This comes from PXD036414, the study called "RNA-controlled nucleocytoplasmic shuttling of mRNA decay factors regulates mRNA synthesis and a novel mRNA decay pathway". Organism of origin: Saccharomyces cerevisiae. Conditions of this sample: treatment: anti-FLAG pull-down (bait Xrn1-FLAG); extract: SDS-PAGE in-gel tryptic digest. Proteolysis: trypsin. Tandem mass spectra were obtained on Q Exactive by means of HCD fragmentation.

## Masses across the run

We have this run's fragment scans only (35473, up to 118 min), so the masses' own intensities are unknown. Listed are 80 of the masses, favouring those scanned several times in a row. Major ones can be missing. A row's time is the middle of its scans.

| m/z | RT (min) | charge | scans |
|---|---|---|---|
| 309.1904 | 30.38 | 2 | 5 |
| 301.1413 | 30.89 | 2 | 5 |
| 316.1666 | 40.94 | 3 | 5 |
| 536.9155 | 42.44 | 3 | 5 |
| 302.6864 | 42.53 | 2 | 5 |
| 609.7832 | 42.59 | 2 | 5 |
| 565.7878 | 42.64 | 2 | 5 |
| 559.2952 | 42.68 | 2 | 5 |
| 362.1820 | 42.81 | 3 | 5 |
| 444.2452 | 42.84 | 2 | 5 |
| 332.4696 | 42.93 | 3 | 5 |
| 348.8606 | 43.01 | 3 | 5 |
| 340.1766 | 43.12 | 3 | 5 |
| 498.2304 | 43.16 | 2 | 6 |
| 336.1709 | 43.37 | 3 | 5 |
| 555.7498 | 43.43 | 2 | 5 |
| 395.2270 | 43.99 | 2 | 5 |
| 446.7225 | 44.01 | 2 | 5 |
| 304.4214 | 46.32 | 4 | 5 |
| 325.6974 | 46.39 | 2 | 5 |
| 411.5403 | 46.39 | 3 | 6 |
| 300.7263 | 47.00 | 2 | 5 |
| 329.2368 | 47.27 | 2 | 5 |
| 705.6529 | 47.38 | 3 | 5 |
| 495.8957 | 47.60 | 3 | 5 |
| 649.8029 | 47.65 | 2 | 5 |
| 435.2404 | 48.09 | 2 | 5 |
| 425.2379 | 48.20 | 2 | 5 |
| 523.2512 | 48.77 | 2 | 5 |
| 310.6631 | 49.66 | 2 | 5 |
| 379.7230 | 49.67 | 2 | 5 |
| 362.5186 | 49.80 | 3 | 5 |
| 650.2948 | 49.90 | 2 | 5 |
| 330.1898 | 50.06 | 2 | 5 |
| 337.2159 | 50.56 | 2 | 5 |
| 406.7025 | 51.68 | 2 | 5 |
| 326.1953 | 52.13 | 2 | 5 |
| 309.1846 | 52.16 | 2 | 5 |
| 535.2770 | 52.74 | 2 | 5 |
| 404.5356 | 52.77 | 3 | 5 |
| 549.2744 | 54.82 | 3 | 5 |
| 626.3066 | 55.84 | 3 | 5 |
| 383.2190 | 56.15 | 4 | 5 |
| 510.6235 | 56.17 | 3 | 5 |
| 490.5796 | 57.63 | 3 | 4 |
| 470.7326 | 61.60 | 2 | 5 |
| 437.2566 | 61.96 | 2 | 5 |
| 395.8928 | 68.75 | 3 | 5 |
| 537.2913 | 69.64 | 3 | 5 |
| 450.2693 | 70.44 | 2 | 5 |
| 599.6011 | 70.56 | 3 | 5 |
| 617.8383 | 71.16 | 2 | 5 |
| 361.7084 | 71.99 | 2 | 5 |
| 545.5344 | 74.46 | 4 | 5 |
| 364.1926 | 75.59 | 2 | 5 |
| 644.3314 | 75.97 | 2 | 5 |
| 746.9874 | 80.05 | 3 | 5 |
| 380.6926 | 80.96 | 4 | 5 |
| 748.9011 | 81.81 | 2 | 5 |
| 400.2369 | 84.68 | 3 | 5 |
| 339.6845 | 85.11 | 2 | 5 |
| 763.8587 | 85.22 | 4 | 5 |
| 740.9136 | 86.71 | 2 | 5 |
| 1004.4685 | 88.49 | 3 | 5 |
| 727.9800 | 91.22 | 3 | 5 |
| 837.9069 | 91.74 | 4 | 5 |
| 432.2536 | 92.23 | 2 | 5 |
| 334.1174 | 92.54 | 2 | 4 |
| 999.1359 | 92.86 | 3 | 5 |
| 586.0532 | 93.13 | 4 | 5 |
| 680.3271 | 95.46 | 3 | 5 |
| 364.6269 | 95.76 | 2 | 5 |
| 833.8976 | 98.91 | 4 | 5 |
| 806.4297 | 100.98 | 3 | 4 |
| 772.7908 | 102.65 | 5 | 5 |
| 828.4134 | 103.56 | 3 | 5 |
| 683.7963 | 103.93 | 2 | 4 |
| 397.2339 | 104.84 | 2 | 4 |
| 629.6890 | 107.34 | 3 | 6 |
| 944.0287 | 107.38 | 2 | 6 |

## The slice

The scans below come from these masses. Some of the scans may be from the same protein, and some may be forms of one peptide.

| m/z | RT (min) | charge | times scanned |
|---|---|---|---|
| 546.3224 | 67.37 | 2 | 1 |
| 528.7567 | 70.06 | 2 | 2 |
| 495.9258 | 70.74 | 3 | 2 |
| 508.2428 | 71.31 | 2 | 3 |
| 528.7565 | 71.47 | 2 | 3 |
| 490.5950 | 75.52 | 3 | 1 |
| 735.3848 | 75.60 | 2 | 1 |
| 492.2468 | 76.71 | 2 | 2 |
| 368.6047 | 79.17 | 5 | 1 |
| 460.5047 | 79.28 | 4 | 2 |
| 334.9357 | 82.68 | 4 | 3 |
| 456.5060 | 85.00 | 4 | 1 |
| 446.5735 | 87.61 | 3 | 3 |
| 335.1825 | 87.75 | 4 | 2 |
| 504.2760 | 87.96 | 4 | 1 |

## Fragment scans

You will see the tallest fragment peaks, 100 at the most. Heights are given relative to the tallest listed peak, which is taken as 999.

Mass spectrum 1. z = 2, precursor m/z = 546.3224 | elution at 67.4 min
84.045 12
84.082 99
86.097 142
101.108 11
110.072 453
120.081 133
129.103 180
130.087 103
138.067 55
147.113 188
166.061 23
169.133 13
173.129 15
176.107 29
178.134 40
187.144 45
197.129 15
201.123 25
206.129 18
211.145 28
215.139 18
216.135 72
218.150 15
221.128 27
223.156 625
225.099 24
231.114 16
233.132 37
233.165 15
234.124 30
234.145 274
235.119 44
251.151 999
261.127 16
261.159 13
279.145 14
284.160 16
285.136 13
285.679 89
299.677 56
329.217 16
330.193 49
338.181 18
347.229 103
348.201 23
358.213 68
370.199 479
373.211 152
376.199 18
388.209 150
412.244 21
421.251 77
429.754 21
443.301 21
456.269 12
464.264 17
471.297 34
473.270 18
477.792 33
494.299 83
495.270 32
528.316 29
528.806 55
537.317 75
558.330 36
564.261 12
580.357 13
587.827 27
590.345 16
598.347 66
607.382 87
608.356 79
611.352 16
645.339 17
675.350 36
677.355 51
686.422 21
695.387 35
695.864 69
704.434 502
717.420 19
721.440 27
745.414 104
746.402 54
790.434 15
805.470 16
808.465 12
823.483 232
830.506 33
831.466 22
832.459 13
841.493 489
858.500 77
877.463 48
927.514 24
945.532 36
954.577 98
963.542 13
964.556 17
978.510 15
Candidates, best first:
- HLHPLFLSK (0.99)
Protein: 5'-3' exoribonuclease 1 (XRN1, P22147)
Explained peaks: y1+ (147.11), y2+ (234.15), y3+ (347.23), y4+ (494.30), y5+ (607.38), y6+ (704.43), y7+ (841.49), y7++ (421.25), y8+ (954.58), y8++ (477.79), b2+ (251.15), b3+ (388.21), b5+ (598.35), b5++ (299.68), b6+ (745.41), b6++ (373.21), b7+ (858.50), b7++ (429.75), b8+ (945.53), b8++ (473.27), y1-H2O+ (129.10), y1-NH3+ (130.09), y2-H2O+ (216.14), y3-H2O+ (329.22), y6-H2O+ (686.42), y7-H2O+ (823.48), y7-H2O++ (412.24), b3-H2O+ (370.20), b8-H2O+ (927.51), b8-H2O++ (464.26), a2+ (223.16), a6+ (717.42), a7+ (830.51), parent-H2O++ (537.32), internal-LS-CO (173.13), internal-LS (201.12), internal-PL (211.15), internal-LF-CO (233.17), internal-HP (235.12), internal-LF (261.16), internal-LHP (348.20), internal-PLF (358.21), internal-PLFL (471.30), internal-HPLF (495.27), internal-PLFLS (558.33), imm K-NH3 (84.08), imm L/I (86.10), imm K (101.11), imm H (110.07), imm F (120.08)

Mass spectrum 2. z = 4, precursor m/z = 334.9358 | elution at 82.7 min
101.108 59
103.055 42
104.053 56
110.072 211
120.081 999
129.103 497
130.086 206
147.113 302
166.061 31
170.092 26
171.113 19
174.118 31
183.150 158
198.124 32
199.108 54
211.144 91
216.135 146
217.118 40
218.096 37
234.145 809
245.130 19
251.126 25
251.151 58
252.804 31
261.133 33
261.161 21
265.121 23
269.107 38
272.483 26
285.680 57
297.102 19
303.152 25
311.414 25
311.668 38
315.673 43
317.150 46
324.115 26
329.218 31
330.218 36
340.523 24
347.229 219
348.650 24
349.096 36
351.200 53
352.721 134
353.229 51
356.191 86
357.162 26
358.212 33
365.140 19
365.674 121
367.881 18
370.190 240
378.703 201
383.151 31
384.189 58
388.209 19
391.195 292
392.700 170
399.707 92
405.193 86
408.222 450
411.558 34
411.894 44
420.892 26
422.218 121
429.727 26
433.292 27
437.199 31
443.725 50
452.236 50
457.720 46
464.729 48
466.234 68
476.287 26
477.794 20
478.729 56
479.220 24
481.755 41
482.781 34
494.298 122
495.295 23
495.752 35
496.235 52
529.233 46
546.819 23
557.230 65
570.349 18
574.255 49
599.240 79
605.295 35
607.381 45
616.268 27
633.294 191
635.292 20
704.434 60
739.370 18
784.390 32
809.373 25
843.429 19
Relative to scan 1, the neutral mass is about 245.08 Da heavier. Recurring here: that scan's y1+, y2+, y3+, y4+, y5+, y6+ and y8++. Shifted by that mass, divided by the ion's charge: that scan's b2+ to 496.24 (b4+ here), b3+ to 633.29 (b5+ here), b5+ to 843.43 (b7+ here), b5++ to 422.22 (b7++ here), b6++ to 495.75 (b8++ here).
Candidates, best first:
- NMHLHPLFLSK (0.99)
Protein: 5'-3' exoribonuclease 1 (XRN1, P22147)
Explained peaks: y1+ (147.11), y2+ (234.15), y3+ (347.23), y3++ (174.12), y4+ (494.30), y5+ (607.38), y6+ (704.43), y6++ (352.72), y8++ (477.79), b3+ (383.15), b4+ (496.24), b5+ (633.29), b5++ (317.15), b6++ (365.67), b7+ (843.43), b7++ (422.22), b8++ (495.75), y1-H2O+ (129.10), y1-NH3+ (130.09), y2-H2O+ (216.14), y2-NH3+ (217.12), y3-H2O+ (329.22), y4-H2O+ (476.29), b3-H2O+ (365.14), b5-NH3+ (616.27), b6-NH3++ (357.16), a2+ (218.10), a5+ (605.30), internal-PL-CO (183.15), internal-PL (211.14), internal-HL (251.15), internal-LF (261.16), internal-MH (269.11), internal-PLF (358.21), internal-HLH (388.21), imm K (101.11), imm M (104.05), imm H (110.07), imm F (120.08)

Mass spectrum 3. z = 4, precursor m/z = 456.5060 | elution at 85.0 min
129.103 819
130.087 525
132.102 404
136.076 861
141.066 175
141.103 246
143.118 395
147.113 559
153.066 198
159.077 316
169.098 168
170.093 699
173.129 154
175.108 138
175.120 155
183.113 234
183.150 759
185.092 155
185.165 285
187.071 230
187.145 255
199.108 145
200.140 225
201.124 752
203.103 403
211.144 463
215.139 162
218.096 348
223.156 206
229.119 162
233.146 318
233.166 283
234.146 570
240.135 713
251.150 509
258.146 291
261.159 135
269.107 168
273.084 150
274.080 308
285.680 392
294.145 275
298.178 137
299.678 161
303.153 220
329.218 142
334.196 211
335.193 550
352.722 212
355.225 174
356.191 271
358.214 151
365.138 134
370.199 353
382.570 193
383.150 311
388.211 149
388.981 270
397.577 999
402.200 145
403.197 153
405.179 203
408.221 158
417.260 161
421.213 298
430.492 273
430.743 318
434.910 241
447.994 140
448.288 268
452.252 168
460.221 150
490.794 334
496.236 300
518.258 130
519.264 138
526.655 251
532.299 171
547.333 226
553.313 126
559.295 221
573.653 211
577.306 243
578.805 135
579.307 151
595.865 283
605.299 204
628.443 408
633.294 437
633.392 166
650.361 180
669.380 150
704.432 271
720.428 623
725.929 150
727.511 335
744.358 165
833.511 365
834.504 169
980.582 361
Against scan 2, this peptide measures about 486.28 Da heavier. The peaks in common include that scan's b3+, b4+, b5+, y1+ and y2+. Shifted by that mass, divided by the ion's charge: scan 2's y3+ to 833.51 (y7+ here), y3++ to 417.26 (y7++ here), y4+ to 980.58 (y8+ here), y6++ to 595.87 (y10++ here).
Candidates, best first:
- NMHLHPLFLSK(cam)ITSK (0.75)
Protein: 5'-3' exoribonuclease 1 (XRN1, P22147), if the peptide is right
Explained peaks: y1+ (147.11), y2+ (234.15), y3+ (335.19), y5+ (633.39), y6+ (720.43), y7+ (833.51), y7++ (417.26), y8+ (980.58), y8++ (490.79), y9++ (547.33), y10++ (595.87), y10+++ (397.58), b3+ (383.15), b4+ (496.24), b5+ (633.29), y1-H2O+ (129.10), y1-NH3+ (130.09), b3-H2O+ (365.14), a2+ (218.10), a5+ (605.30), parent-NH3++++ (452.25), internal-PLF (358.21), internal-HLH (388.21)

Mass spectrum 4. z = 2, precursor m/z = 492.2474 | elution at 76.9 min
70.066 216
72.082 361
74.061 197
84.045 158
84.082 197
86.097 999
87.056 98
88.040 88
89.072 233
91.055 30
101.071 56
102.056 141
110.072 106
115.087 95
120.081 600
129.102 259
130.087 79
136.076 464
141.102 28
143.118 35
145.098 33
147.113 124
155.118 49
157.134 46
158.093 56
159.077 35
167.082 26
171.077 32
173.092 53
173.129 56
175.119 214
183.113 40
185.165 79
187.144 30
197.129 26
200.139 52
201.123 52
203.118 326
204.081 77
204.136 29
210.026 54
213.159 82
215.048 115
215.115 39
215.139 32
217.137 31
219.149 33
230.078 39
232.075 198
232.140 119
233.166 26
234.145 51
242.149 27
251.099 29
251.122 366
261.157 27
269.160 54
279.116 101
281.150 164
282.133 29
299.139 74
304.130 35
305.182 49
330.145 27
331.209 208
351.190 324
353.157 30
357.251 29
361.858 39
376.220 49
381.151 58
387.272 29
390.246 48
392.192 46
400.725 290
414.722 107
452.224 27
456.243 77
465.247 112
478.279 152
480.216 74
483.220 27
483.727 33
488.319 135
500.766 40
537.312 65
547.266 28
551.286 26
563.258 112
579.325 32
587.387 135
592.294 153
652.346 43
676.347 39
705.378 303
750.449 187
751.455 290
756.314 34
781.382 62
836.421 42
Candidates, best first:
- FMITDATGK (0.99)
Protein: 5'-3' exoribonuclease 1 (XRN1, P22147)
Explained peaks: y1+ (147.11), y2+ (204.14), y3+ (305.18), y4+ (376.22), y6+ (592.29), y7+ (705.38), y8+ (836.42), b2+ (279.12), y1-H2O+ (129.10), y1-NH3+ (130.09), a2+ (251.12), imm T (74.06), imm K-NH3 (84.08), imm L/I (86.10), imm D (88.04), imm F (120.08)

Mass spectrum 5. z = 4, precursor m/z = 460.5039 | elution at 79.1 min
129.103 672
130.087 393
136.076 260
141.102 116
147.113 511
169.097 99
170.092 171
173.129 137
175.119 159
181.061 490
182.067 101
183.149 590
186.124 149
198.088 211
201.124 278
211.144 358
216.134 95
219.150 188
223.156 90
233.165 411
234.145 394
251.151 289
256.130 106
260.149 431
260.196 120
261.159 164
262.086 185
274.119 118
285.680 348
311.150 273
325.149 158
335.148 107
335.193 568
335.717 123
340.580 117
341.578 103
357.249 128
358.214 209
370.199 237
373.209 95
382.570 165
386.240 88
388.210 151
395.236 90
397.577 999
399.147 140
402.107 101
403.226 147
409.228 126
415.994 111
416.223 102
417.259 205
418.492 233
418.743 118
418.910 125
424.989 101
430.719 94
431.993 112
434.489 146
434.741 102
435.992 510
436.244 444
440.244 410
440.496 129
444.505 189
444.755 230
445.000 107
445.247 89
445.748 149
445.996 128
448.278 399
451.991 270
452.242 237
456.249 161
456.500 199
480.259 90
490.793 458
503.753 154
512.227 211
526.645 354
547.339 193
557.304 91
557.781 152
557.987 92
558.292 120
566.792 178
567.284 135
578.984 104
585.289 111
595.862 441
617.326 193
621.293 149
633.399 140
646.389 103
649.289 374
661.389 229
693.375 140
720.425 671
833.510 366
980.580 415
Candidates, best first:
- NM(ox)HLHPLFLSK(cam)ITSK (0.90)
Protein: 5'-3' exoribonuclease 1 (XRN1, P22147)
Explained peaks: y1+ (147.11), y2+ (234.15), y3+ (335.19), y4+ (448.28), y5+ (633.40), y6+ (720.43), y7+ (833.51), y7++ (417.26), y8+ (980.58), y8++ (490.79), y9++ (547.34), y10++ (595.86), y10+++ (397.58), y13+++ (526.65), y13++++ (395.24), y14++++ (431.99), b2+ (262.09), b3+ (399.15), b4+ (512.23), b5+ (649.29), b5++ (325.15), b8++ (503.75), y1-H2O+ (129.10), y1-NH3+ (130.09), y2-H2O+ (216.13), b2-CH4SO+ (198.09), b3-CH4SO+ (335.15), b5-CH4SO+ (585.29), a5+ (621.29), parent-CH4SO++++ (444.51), parent-NH3++++ (456.25), internal-PLF (358.21), internal-LSK(cam) (386.24), internal-HLH (388.21), parent-CH4SO++++ isotope (444.76), parent-NH3++++ isotope (456.50)

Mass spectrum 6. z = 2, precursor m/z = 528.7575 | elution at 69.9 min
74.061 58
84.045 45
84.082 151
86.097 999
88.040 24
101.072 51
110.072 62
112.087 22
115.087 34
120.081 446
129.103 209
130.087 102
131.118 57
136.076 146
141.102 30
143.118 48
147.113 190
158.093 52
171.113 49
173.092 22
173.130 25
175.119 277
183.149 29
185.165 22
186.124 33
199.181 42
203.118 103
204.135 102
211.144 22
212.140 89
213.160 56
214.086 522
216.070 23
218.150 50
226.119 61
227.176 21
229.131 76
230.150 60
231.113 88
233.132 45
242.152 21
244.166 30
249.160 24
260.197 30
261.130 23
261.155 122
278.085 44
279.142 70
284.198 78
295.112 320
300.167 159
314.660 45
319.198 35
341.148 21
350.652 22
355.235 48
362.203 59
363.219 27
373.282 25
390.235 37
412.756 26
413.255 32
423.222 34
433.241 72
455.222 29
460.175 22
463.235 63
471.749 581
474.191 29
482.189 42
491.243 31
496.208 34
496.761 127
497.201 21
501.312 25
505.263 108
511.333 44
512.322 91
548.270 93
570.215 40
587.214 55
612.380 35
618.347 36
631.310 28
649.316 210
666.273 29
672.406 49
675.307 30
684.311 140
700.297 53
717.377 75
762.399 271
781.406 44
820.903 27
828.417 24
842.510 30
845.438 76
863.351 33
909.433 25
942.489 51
Candidates, best first: none found

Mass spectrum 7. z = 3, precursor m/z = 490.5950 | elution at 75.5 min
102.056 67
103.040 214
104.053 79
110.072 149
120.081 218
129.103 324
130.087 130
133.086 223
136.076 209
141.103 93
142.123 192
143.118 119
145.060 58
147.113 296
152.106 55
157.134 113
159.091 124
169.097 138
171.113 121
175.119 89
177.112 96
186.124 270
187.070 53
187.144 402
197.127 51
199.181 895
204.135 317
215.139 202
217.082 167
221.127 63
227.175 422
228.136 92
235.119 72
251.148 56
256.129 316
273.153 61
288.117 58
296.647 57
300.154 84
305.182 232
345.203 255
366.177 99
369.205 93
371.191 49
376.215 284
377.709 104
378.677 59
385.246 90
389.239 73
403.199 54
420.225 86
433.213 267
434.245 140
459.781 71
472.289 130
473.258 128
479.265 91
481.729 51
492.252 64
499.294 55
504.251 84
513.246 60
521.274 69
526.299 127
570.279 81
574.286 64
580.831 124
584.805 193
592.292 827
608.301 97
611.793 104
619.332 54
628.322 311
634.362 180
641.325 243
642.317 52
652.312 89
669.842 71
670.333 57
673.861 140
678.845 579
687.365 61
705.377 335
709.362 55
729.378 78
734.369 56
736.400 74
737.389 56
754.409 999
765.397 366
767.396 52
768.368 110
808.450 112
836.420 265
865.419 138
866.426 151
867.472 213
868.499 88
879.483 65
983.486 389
Compared with scan 4, the neutral mass is about 486.28 Da heavier. The peaks in common include that scan's y1+, y2+, y3+, y4+, y6+, y7+ and y8+. Moved by the same mass: scan 4's b2+ to 765.40 (b6+ here).
Candidates, best first:
- ITSK(cam)FMITDATGK (0.90)
Protein: 5'-3' exoribonuclease 1 (XRN1, P22147)
Explained peaks: y1+ (147.11), y2+ (204.14), y3+ (305.18), y4+ (376.22), y6+ (592.29), y6++ (296.65), y7+ (705.38), y8+ (836.42), y9+ (983.49), y9++ (492.25), y10++ (584.81), y11++ (628.32), y12++ (678.85), b2+ (215.14), b5+ (634.36), b6+ (765.40), y1-H2O+ (129.10), y1-NH3+ (130.09), y2-H2O+ (186.12), y6-H2O+ (574.29), y7-H2O+ (687.37), y12-H2O++ (669.84), y12-NH3++ (670.33), b2-H2O+ (197.13), a2+ (187.14), internal-TDA (288.12), internal-SK(cam)F (420.23), internal-TSK(cam)F (521.27), imm M (104.05), imm F (120.08)

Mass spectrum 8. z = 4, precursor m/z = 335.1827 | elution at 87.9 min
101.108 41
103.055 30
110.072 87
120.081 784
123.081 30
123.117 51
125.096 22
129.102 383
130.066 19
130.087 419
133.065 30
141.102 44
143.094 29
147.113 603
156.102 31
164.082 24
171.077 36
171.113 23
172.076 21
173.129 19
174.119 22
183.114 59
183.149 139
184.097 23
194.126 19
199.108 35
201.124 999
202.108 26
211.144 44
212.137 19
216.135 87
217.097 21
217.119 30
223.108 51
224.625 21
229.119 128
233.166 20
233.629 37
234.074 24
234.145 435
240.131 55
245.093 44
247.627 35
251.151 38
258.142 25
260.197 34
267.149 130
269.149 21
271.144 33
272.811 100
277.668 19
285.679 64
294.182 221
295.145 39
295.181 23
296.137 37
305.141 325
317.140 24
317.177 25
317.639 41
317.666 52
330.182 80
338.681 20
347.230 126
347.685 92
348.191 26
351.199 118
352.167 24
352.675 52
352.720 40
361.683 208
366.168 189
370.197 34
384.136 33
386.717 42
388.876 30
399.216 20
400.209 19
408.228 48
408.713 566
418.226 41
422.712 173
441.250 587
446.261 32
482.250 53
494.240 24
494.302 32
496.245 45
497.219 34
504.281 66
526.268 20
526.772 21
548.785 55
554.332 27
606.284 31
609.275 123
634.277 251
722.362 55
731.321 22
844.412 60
Compared with scan 2, this peptide measures about 0.99 Da heavier. Shared peaks include that scan's y1+, y2+, y3+, y3++, y4+ and y6++. Moved by the same mass, divided by the ion's charge: that scan's b3+ to 384.14, b4+ to 497.22, b5+ to 634.28, b5++ to 317.64, b6++ to 366.17.
Candidates, best first:
- N(deam)MHLHPLFLSK (0.98)
Protein: 5'-3' exoribonuclease 1 (XRN1, P22147)
Explained peaks: y1+ (147.11), y2+ (234.15), y3+ (347.23), y3++ (174.12), y4+ (494.30), y6++ (352.72), y10+++ (408.23), b3+ (384.14), b4+ (497.22), b5+ (634.28), b5++ (317.64), b6+ (731.32), b6++ (366.17), b7+ (844.41), b7++ (422.71), b8++ (496.25), y1-H2O+ (129.10), y1-NH3+ (130.09), y2-H2O+ (216.14), y2-NH3+ (217.12), a5+ (606.28), internal-FLS-H2O (330.18), internal-FLS (348.19), imm K (101.11), imm H (110.07), imm F (120.08)

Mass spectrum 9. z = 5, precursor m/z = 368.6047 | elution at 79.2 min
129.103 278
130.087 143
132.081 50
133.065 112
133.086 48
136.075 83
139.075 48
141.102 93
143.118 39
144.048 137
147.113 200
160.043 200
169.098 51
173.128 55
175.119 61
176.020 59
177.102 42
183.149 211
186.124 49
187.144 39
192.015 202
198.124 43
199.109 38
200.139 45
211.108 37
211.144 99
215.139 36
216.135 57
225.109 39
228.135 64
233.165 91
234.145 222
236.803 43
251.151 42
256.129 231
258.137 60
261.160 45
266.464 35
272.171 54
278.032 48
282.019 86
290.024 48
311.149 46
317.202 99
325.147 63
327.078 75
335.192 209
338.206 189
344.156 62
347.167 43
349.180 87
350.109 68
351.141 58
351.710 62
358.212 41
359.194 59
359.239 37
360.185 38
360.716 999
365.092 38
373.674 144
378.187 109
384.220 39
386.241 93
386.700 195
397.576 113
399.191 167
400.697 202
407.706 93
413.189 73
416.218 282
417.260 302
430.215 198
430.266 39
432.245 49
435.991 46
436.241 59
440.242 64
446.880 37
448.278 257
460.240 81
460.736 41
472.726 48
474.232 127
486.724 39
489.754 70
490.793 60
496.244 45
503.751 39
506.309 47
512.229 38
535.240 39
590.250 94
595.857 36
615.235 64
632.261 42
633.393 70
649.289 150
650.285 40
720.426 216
Same neutral mass as scan 5, at another charge and at about the same time. The peaks in common include that scan's y3+, y4+, y5+, y6+, y7++, y8++, y10++ and y10+++.
Candidates, best first:
- NM(ox)HLHPLFLSK(cam)ITSK (0.85)
Protein: 5'-3' exoribonuclease 1 (XRN1, P22147)
Explained peaks: y1+ (147.11), y2+ (234.15), y3+ (335.19), y4+ (448.28), y5+ (633.39), y5++ (317.20), y6+ (720.43), y6++ (360.72), y7++ (417.26), y8++ (490.79), y10++ (595.86), y10+++ (397.58), b4+ (512.23), b5+ (649.29), b5++ (325.15), b6++ (373.67), b7++ (430.22), b8++ (503.75), y1-H2O+ (129.10), y1-NH3+ (130.09), y2-H2O+ (216.14), y4-H2O+ (430.27), y6-H2O++ (351.71), b5-NH3+ (632.26), internal-PLF (358.21), internal-LSK(cam) (386.24)

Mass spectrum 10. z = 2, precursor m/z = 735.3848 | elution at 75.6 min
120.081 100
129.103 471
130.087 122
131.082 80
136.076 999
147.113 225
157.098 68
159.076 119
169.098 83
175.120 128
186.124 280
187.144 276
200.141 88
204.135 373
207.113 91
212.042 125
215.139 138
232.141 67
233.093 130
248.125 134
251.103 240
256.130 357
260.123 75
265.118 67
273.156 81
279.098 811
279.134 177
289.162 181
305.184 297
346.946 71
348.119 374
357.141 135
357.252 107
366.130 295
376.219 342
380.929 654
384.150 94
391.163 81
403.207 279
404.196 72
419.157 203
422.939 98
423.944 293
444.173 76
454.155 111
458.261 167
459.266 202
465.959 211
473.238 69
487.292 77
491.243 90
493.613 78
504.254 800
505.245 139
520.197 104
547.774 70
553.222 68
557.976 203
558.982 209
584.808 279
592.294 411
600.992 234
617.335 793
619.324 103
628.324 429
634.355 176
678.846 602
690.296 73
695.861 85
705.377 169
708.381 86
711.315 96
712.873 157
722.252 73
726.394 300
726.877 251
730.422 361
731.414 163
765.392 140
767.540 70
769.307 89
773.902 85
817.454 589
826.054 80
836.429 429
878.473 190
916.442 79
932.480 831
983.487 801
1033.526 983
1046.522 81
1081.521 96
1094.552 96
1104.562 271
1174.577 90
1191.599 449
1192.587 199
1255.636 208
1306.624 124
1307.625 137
The same neutral mass as scan 7, at another charge and at about the same time. The peaks in common include that scan's y4+, y6+, y7+, y8+, y9+, y10++, y11++ and y12++.
Candidates, best first:
- ITSK(cam)FMITDATGK (0.90)
Protein: 5'-3' exoribonuclease 1 (XRN1, P22147)
Explained peaks: y1+ (147.11), y2+ (204.14), y3+ (305.18), y4+ (376.22), y5+ (491.24), y6+ (592.29), y7+ (705.38), y8+ (836.43), y9+ (983.49), y10++ (584.81), y11+ (1255.64), y11++ (628.32), y12++ (678.85), b2+ (215.14), b4+ (487.29), b5+ (634.36), b6+ (765.39), b7+ (878.47), b9+ (1094.55), b9++ (547.77), y1-H2O+ (129.10), y1-NH3+ (130.09), y2-H2O+ (186.12), y5-H2O+ (473.24), y11-H2O++ (619.32), b5-NH3+ (617.34), b12-NH3+ (1306.62), a2+ (187.14), parent-H2O++ (726.39), parent-NH3++ (726.88), imm F (120.08), b12-NH3+ isotope (1307.63)

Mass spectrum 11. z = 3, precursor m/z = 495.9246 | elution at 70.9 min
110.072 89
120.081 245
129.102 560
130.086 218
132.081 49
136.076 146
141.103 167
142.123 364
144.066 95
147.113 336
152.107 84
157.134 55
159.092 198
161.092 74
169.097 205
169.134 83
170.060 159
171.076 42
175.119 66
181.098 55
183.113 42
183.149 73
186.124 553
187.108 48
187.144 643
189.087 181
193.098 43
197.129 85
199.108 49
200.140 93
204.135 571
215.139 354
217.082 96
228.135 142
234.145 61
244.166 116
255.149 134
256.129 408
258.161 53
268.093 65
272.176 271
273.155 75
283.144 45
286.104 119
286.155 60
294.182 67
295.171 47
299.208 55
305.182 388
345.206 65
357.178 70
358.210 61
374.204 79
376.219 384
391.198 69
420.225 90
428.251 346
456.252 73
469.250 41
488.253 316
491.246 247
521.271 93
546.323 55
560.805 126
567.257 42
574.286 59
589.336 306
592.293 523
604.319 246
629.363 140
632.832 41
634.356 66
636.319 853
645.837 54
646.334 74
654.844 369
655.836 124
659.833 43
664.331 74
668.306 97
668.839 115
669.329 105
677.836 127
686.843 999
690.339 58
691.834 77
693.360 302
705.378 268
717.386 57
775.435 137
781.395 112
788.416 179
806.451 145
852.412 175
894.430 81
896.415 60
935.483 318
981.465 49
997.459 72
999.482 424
Against scan 7, this peptide measures about 15.99 Da heavier. The peaks in common include that scan's b2+, b5+, y1+, y2+, y3+, y4+, y6+ and y7+. Moved by the same mass, divided by the ion's charge: scan 7's b6+ to 781.40, y8+ to 852.41, y9+ to 999.48, y11++ to 636.32, y12++ to 686.84.
Candidates, best first:
- ITSK(cam)FM(ox)ITDATGK (0.75)
Protein: 5'-3' exoribonuclease 1 (XRN1, P22147), if the peptide is right
Explained peaks: y1+ (147.11), y2+ (204.14), y3+ (305.18), y4+ (376.22), y5+ (491.25), y6+ (592.29), y7+ (705.38), y8+ (852.41), y9+ (999.48), y11++ (636.32), y12++ (686.84), b2+ (215.14), b5+ (634.36), b6+ (781.40), b6++ (391.20), y1-H2O+ (129.10), y1-NH3+ (130.09), y2-H2O+ (186.12), y2-NH3+ (187.11), y4-H2O+ (358.21), y6-H2O+ (574.29), y8-CH4SO+ (788.42), y9-CH4SO+ (935.48), y9-H2O+ (981.47), y11-CH4SO++ (604.32), y12-CH4SO++ (654.84), y12-H2O++ (677.84), b2-H2O+ (197.13), a2+ (187.14), internal-TS-CO (161.09), internal-TS-H2O (171.08), internal-TS (189.09), internal-TD (217.08), internal-SK(cam) (273.16), internal-TSK(cam) (374.20), internal-SK(cam)F (420.23), internal-TSK(cam)F (521.27), internal-SK(cam)FM(ox) (567.26), imm F (120.08)

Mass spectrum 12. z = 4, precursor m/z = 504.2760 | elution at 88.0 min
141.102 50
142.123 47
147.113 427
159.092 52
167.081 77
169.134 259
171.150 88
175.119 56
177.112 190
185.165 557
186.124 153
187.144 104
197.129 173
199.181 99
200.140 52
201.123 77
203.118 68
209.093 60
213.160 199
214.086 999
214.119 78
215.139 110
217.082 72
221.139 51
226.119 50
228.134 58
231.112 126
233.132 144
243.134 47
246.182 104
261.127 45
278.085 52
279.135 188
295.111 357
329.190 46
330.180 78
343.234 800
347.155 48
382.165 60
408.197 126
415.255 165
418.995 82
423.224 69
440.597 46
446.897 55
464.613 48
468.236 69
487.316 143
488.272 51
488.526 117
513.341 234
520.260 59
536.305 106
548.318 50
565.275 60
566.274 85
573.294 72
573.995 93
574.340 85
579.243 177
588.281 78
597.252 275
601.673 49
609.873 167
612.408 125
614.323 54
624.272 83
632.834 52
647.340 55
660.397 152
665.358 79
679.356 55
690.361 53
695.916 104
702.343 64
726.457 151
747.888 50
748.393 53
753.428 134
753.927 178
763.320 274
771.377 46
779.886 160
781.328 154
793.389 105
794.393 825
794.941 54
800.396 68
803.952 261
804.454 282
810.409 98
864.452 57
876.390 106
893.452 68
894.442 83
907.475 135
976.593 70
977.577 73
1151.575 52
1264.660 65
Candidates, best first:
- FM(ox)ITDATGK(cam)HINVGIPVK (0.60)
- FM(ox)ITDATGKH(cam)INVGIPVK (0.10)
Localization is not certain.
Protein: 5'-3' exoribonuclease 1 (XRN1, P22147), if the peptide is right
Explained peaks for the leading candidate: y1+ (147.11), y2+ (246.18), y3+ (343.23), y5+ (513.34), y6+ (612.41), y7+ (726.46), y9+ (976.59), y11++ (609.87), y12++ (660.40), y12+++ (440.60), y13++ (695.92), y14++ (753.43), y15++ (803.95), y15+++ (536.31), y16+++ (574.00), b2+ (295.11), b3+ (408.20), b5+ (624.27), b10++ (588.28), b12+++ (468.24), b14++ (779.89), b14+++ (520.26), y15-H2O++ (794.94), b2-CH4SO+ (231.11), b14-NH3++ (771.38), y14++ isotope (753.93), y15++ isotope (804.45)

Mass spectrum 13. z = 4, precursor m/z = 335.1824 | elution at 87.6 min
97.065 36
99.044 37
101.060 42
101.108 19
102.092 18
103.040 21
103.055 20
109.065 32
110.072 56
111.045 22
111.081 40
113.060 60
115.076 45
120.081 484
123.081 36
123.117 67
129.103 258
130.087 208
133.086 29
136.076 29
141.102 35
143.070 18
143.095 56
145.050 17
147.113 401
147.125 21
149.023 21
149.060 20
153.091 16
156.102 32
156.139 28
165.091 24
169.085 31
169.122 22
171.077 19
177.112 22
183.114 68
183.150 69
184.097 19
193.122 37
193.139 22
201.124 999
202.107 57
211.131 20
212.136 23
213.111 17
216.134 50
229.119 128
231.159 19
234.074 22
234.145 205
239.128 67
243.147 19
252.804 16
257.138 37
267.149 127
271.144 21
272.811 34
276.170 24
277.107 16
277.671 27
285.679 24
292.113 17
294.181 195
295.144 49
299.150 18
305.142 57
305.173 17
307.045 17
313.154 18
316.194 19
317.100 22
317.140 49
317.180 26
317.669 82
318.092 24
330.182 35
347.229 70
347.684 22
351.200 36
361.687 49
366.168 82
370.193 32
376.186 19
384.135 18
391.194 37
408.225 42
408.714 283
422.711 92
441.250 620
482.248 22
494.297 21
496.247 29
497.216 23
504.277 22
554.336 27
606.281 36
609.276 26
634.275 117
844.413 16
The same precursor as scan 8 and at about the same time. Recurring here: that scan's b6++, b7+, b7++, b8++, y1+, y2+, y3+ and y4+.
Candidates, best first:
- N(deam)MHLHPLFLSK (0.98)
Protein: 5'-3' exoribonuclease 1 (XRN1, P22147)
Explained peaks: y1+ (147.11), y2+ (234.15), y3+ (347.23), y4+ (494.30), b3+ (384.14), b4+ (497.22), b5+ (634.28), b6++ (366.17), b7+ (844.41), b7++ (422.71), b8++ (496.25), y1-H2O+ (129.10), y1-NH3+ (130.09), y2-H2O+ (216.13), a5+ (606.28), imm K (101.11), imm H (110.07), imm F (120.08)

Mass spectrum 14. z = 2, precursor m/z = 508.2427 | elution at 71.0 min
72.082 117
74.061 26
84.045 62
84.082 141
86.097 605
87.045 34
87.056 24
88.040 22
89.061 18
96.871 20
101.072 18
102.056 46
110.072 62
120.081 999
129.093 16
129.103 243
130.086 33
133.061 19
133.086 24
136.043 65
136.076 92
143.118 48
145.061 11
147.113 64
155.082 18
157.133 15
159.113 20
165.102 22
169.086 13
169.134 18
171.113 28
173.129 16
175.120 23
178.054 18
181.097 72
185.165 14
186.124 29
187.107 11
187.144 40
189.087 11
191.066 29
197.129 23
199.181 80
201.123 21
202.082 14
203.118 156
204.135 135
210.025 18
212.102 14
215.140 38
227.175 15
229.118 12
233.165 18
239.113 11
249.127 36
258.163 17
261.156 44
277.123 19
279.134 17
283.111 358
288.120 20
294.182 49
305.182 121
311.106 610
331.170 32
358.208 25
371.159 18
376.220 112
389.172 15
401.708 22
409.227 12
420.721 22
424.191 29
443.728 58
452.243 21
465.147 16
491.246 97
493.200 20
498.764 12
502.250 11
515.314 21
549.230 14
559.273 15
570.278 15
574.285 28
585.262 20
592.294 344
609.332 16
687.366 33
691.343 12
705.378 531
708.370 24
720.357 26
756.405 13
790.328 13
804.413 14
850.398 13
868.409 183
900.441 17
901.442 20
Relative to scan 4, this peptide measures about 31.99 Da heavier. Recurring here: scan 4's y1+, y2+, y3+, y4+, y6+ and y7+. Shifted by that mass: that scan's b2+ to 311.11, y8+ to 868.41.
Candidates, best first:
- FM(diox)ITDATGK (0.90)
Protein: 5'-3' exoribonuclease 1 (XRN1, P22147)
Explained peaks: y1+ (147.11), y2+ (204.14), y3+ (305.18), y4+ (376.22), y5+ (491.25), y6+ (592.29), y7+ (705.38), y8+ (868.41), b2+ (311.11), b3+ (424.19), y1-H2O+ (129.10), y1-NH3+ (130.09), y2-H2O+ (186.12), y2-NH3+ (187.11), y4-H2O+ (358.21), y6-H2O+ (574.29), y7-H2O+ (687.37), y8-H2O+ (850.40), a2+ (283.11), internal-IT-CO (187.14), internal-IT-H2O (197.13), internal-IT (215.14), internal-M(diox)I-CO (249.13), internal-M(diox)I (277.12), internal-TDA (288.12), internal-M(diox)ITD (493.20), imm T (74.06), imm K-NH3 (84.08), imm L/I (86.10), imm D (88.04), imm F (120.08)

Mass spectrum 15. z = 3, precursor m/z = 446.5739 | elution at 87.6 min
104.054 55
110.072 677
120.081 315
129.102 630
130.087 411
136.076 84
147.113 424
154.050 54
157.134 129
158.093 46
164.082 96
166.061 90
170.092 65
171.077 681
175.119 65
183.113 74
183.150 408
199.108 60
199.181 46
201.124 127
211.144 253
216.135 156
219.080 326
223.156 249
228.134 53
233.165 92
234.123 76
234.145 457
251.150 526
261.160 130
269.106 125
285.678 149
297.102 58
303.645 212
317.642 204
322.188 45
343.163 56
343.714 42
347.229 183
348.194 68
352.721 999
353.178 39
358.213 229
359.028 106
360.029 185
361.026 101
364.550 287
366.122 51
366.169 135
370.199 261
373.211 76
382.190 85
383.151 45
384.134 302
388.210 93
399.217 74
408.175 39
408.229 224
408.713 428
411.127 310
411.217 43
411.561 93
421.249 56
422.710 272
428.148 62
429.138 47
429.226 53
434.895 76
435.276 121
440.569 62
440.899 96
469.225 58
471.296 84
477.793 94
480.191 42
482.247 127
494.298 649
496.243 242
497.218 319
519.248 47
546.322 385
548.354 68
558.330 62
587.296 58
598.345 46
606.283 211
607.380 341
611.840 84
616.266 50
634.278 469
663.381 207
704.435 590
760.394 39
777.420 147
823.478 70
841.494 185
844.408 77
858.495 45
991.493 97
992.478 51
The same neutral mass as scan 13, in a different charge state and at about the same time. The peaks in common include scan 13's b6++, b7+, b7++, b8++, y1+, y2+, y3+ and y4+.
Candidates, best first:
- N(deam)MHLHPLFLSK (0.99)
Protein: 5'-3' exoribonuclease 1 (XRN1, P22147)
Explained peaks: y1+ (147.11), y2+ (234.15), y3+ (347.23), y4+ (494.30), y5+ (607.38), y6+ (704.44), y6++ (352.72), y7+ (841.49), y7++ (421.25), y8++ (477.79), y9++ (546.32), y9+++ (364.55), y10++ (611.84), y10+++ (408.23), b3+ (384.13), b4+ (497.22), b5+ (634.28), b5++ (317.64), b6++ (366.17), b7+ (844.41), b7++ (422.71), b8++ (496.24), y1-H2O+ (129.10), y1-NH3+ (130.09), y2-H2O+ (216.14), y6-H2O++ (343.71), y7-H2O+ (823.48), b3-H2O+ (366.12), b4-NH3+ (480.19), b5-H2O+ (616.27), b10-H2O++ (587.30), a2+ (219.08), a4+ (469.23), a5+ (606.28), parent-H2O+++ (440.57), parent-NH3+++ (440.90), internal-LS-H2O (183.11), internal-PL-CO (183.15), internal-LS (201.12), internal-PL (211.14), internal-HL-CO (223.16), internal-LF-CO (233.17), internal-HL (251.15), internal-LF (261.16), internal-MH (269.11), internal-FLS (348.19), internal-PLF (358.21), internal-MHL (382.19), internal-HLH (388.21), internal-PLFL (471.30), internal-MHLH (519.25), internal-PLFLS (558.33), imm M (104.05), imm H (110.07), imm F (120.08)

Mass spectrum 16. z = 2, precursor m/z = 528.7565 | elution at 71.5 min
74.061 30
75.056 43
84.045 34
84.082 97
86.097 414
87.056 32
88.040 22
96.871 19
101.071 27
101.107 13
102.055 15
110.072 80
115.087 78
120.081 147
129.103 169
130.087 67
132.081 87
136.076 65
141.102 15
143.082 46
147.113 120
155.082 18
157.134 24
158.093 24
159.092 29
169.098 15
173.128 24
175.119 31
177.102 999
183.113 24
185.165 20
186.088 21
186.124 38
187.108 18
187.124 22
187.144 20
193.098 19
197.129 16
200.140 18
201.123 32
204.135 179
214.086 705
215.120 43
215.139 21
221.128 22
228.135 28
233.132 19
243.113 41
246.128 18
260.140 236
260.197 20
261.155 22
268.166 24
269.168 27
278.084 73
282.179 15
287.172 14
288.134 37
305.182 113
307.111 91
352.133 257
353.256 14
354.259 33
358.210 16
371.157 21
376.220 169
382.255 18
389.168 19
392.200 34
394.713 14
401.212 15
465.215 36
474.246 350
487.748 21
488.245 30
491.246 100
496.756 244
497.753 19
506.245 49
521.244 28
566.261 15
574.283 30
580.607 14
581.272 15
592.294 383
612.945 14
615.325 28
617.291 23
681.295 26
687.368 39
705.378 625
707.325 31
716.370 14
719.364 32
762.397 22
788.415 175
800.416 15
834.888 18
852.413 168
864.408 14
Relative to scan 4, this peptide measures about 73.02 Da heavier. Recurring here: scan 4's y1+, y2+, y3+, y4+, y6+ and y7+. Moved by the same mass: that scan's b2+ to 352.13.
Candidates, best first:
- (cam)-FM(ox)ITDATGK (0.90)
Protein: 5'-3' exoribonuclease 1 (XRN1, P22147)
Explained peaks: y1+ (147.11), y2+ (204.14), y3+ (305.18), y4+ (376.22), y5+ (491.25), y5++ (246.13), y6+ (592.29), y7+ (705.38), y8+ (852.41), b2+ (352.13), b3+ (465.22), b4+ (566.26), b5+ (681.30), y1-H2O+ (129.10), y1-NH3+ (130.09), y2-H2O+ (186.12), y2-NH3+ (187.11), y3-H2O+ (287.17), y4-H2O+ (358.21), y6-H2O+ (574.28), y6-NH3++ (288.13), y7-H2O+ (687.37), y8-CH4SO+ (788.42), b5-CH4SO+ (617.29), a1+ (177.10), parent-CH4SO++ (496.76), internal-IT-CO (187.14), internal-IT-H2O (197.13), internal-IT (215.14), internal-TDAT (389.17), imm T (74.06), imm K-NH3 (84.08), imm L/I (86.10), imm D (88.04), imm K (101.11), imm F (120.08)

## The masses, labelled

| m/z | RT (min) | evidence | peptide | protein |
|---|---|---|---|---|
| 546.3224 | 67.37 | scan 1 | HLHPLFLSK | XRN1 |
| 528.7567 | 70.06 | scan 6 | unlabelled | - |
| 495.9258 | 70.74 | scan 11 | ITSK(cam)FM(ox)ITDATGK (uncertain) | XRN1, if the peptide is right |
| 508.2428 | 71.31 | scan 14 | FM(diox)ITDATGK | XRN1 |
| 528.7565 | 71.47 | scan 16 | (cam)-FM(ox)ITDATGK | XRN1 |
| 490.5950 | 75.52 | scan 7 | ITSK(cam)FMITDATGK | XRN1 |
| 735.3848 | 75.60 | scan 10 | ITSK(cam)FMITDATGK | XRN1 |
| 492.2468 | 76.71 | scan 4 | FMITDATGK | XRN1 |
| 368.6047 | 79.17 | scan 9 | NM(ox)HLHPLFLSK(cam)ITSK | XRN1 |
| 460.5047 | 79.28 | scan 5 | NM(ox)HLHPLFLSK(cam)ITSK | XRN1 |
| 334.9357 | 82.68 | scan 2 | NMHLHPLFLSK | XRN1 |
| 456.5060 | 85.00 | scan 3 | NMHLHPLFLSK(cam)ITSK (uncertain) | XRN1, if the peptide is right |
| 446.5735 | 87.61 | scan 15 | N(deam)MHLHPLFLSK | XRN1 |
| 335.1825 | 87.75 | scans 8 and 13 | N(deam)MHLHPLFLSK | XRN1 |
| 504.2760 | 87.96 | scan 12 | FM(ox)ITDATGK(cam)HINVGIPVK (uncertain) | XRN1, if the peptide is right |

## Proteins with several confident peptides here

- Scans 1, 2, 4, 5, 7, 8, 9, 10, 13, 14, 15 and 16: 5 peptides of 5'-3' exoribonuclease 1 (XRN1, P22147). These scans cover residues 990-1013 of its 1528 residues. Scans 3, 11 and 12 may belong here too.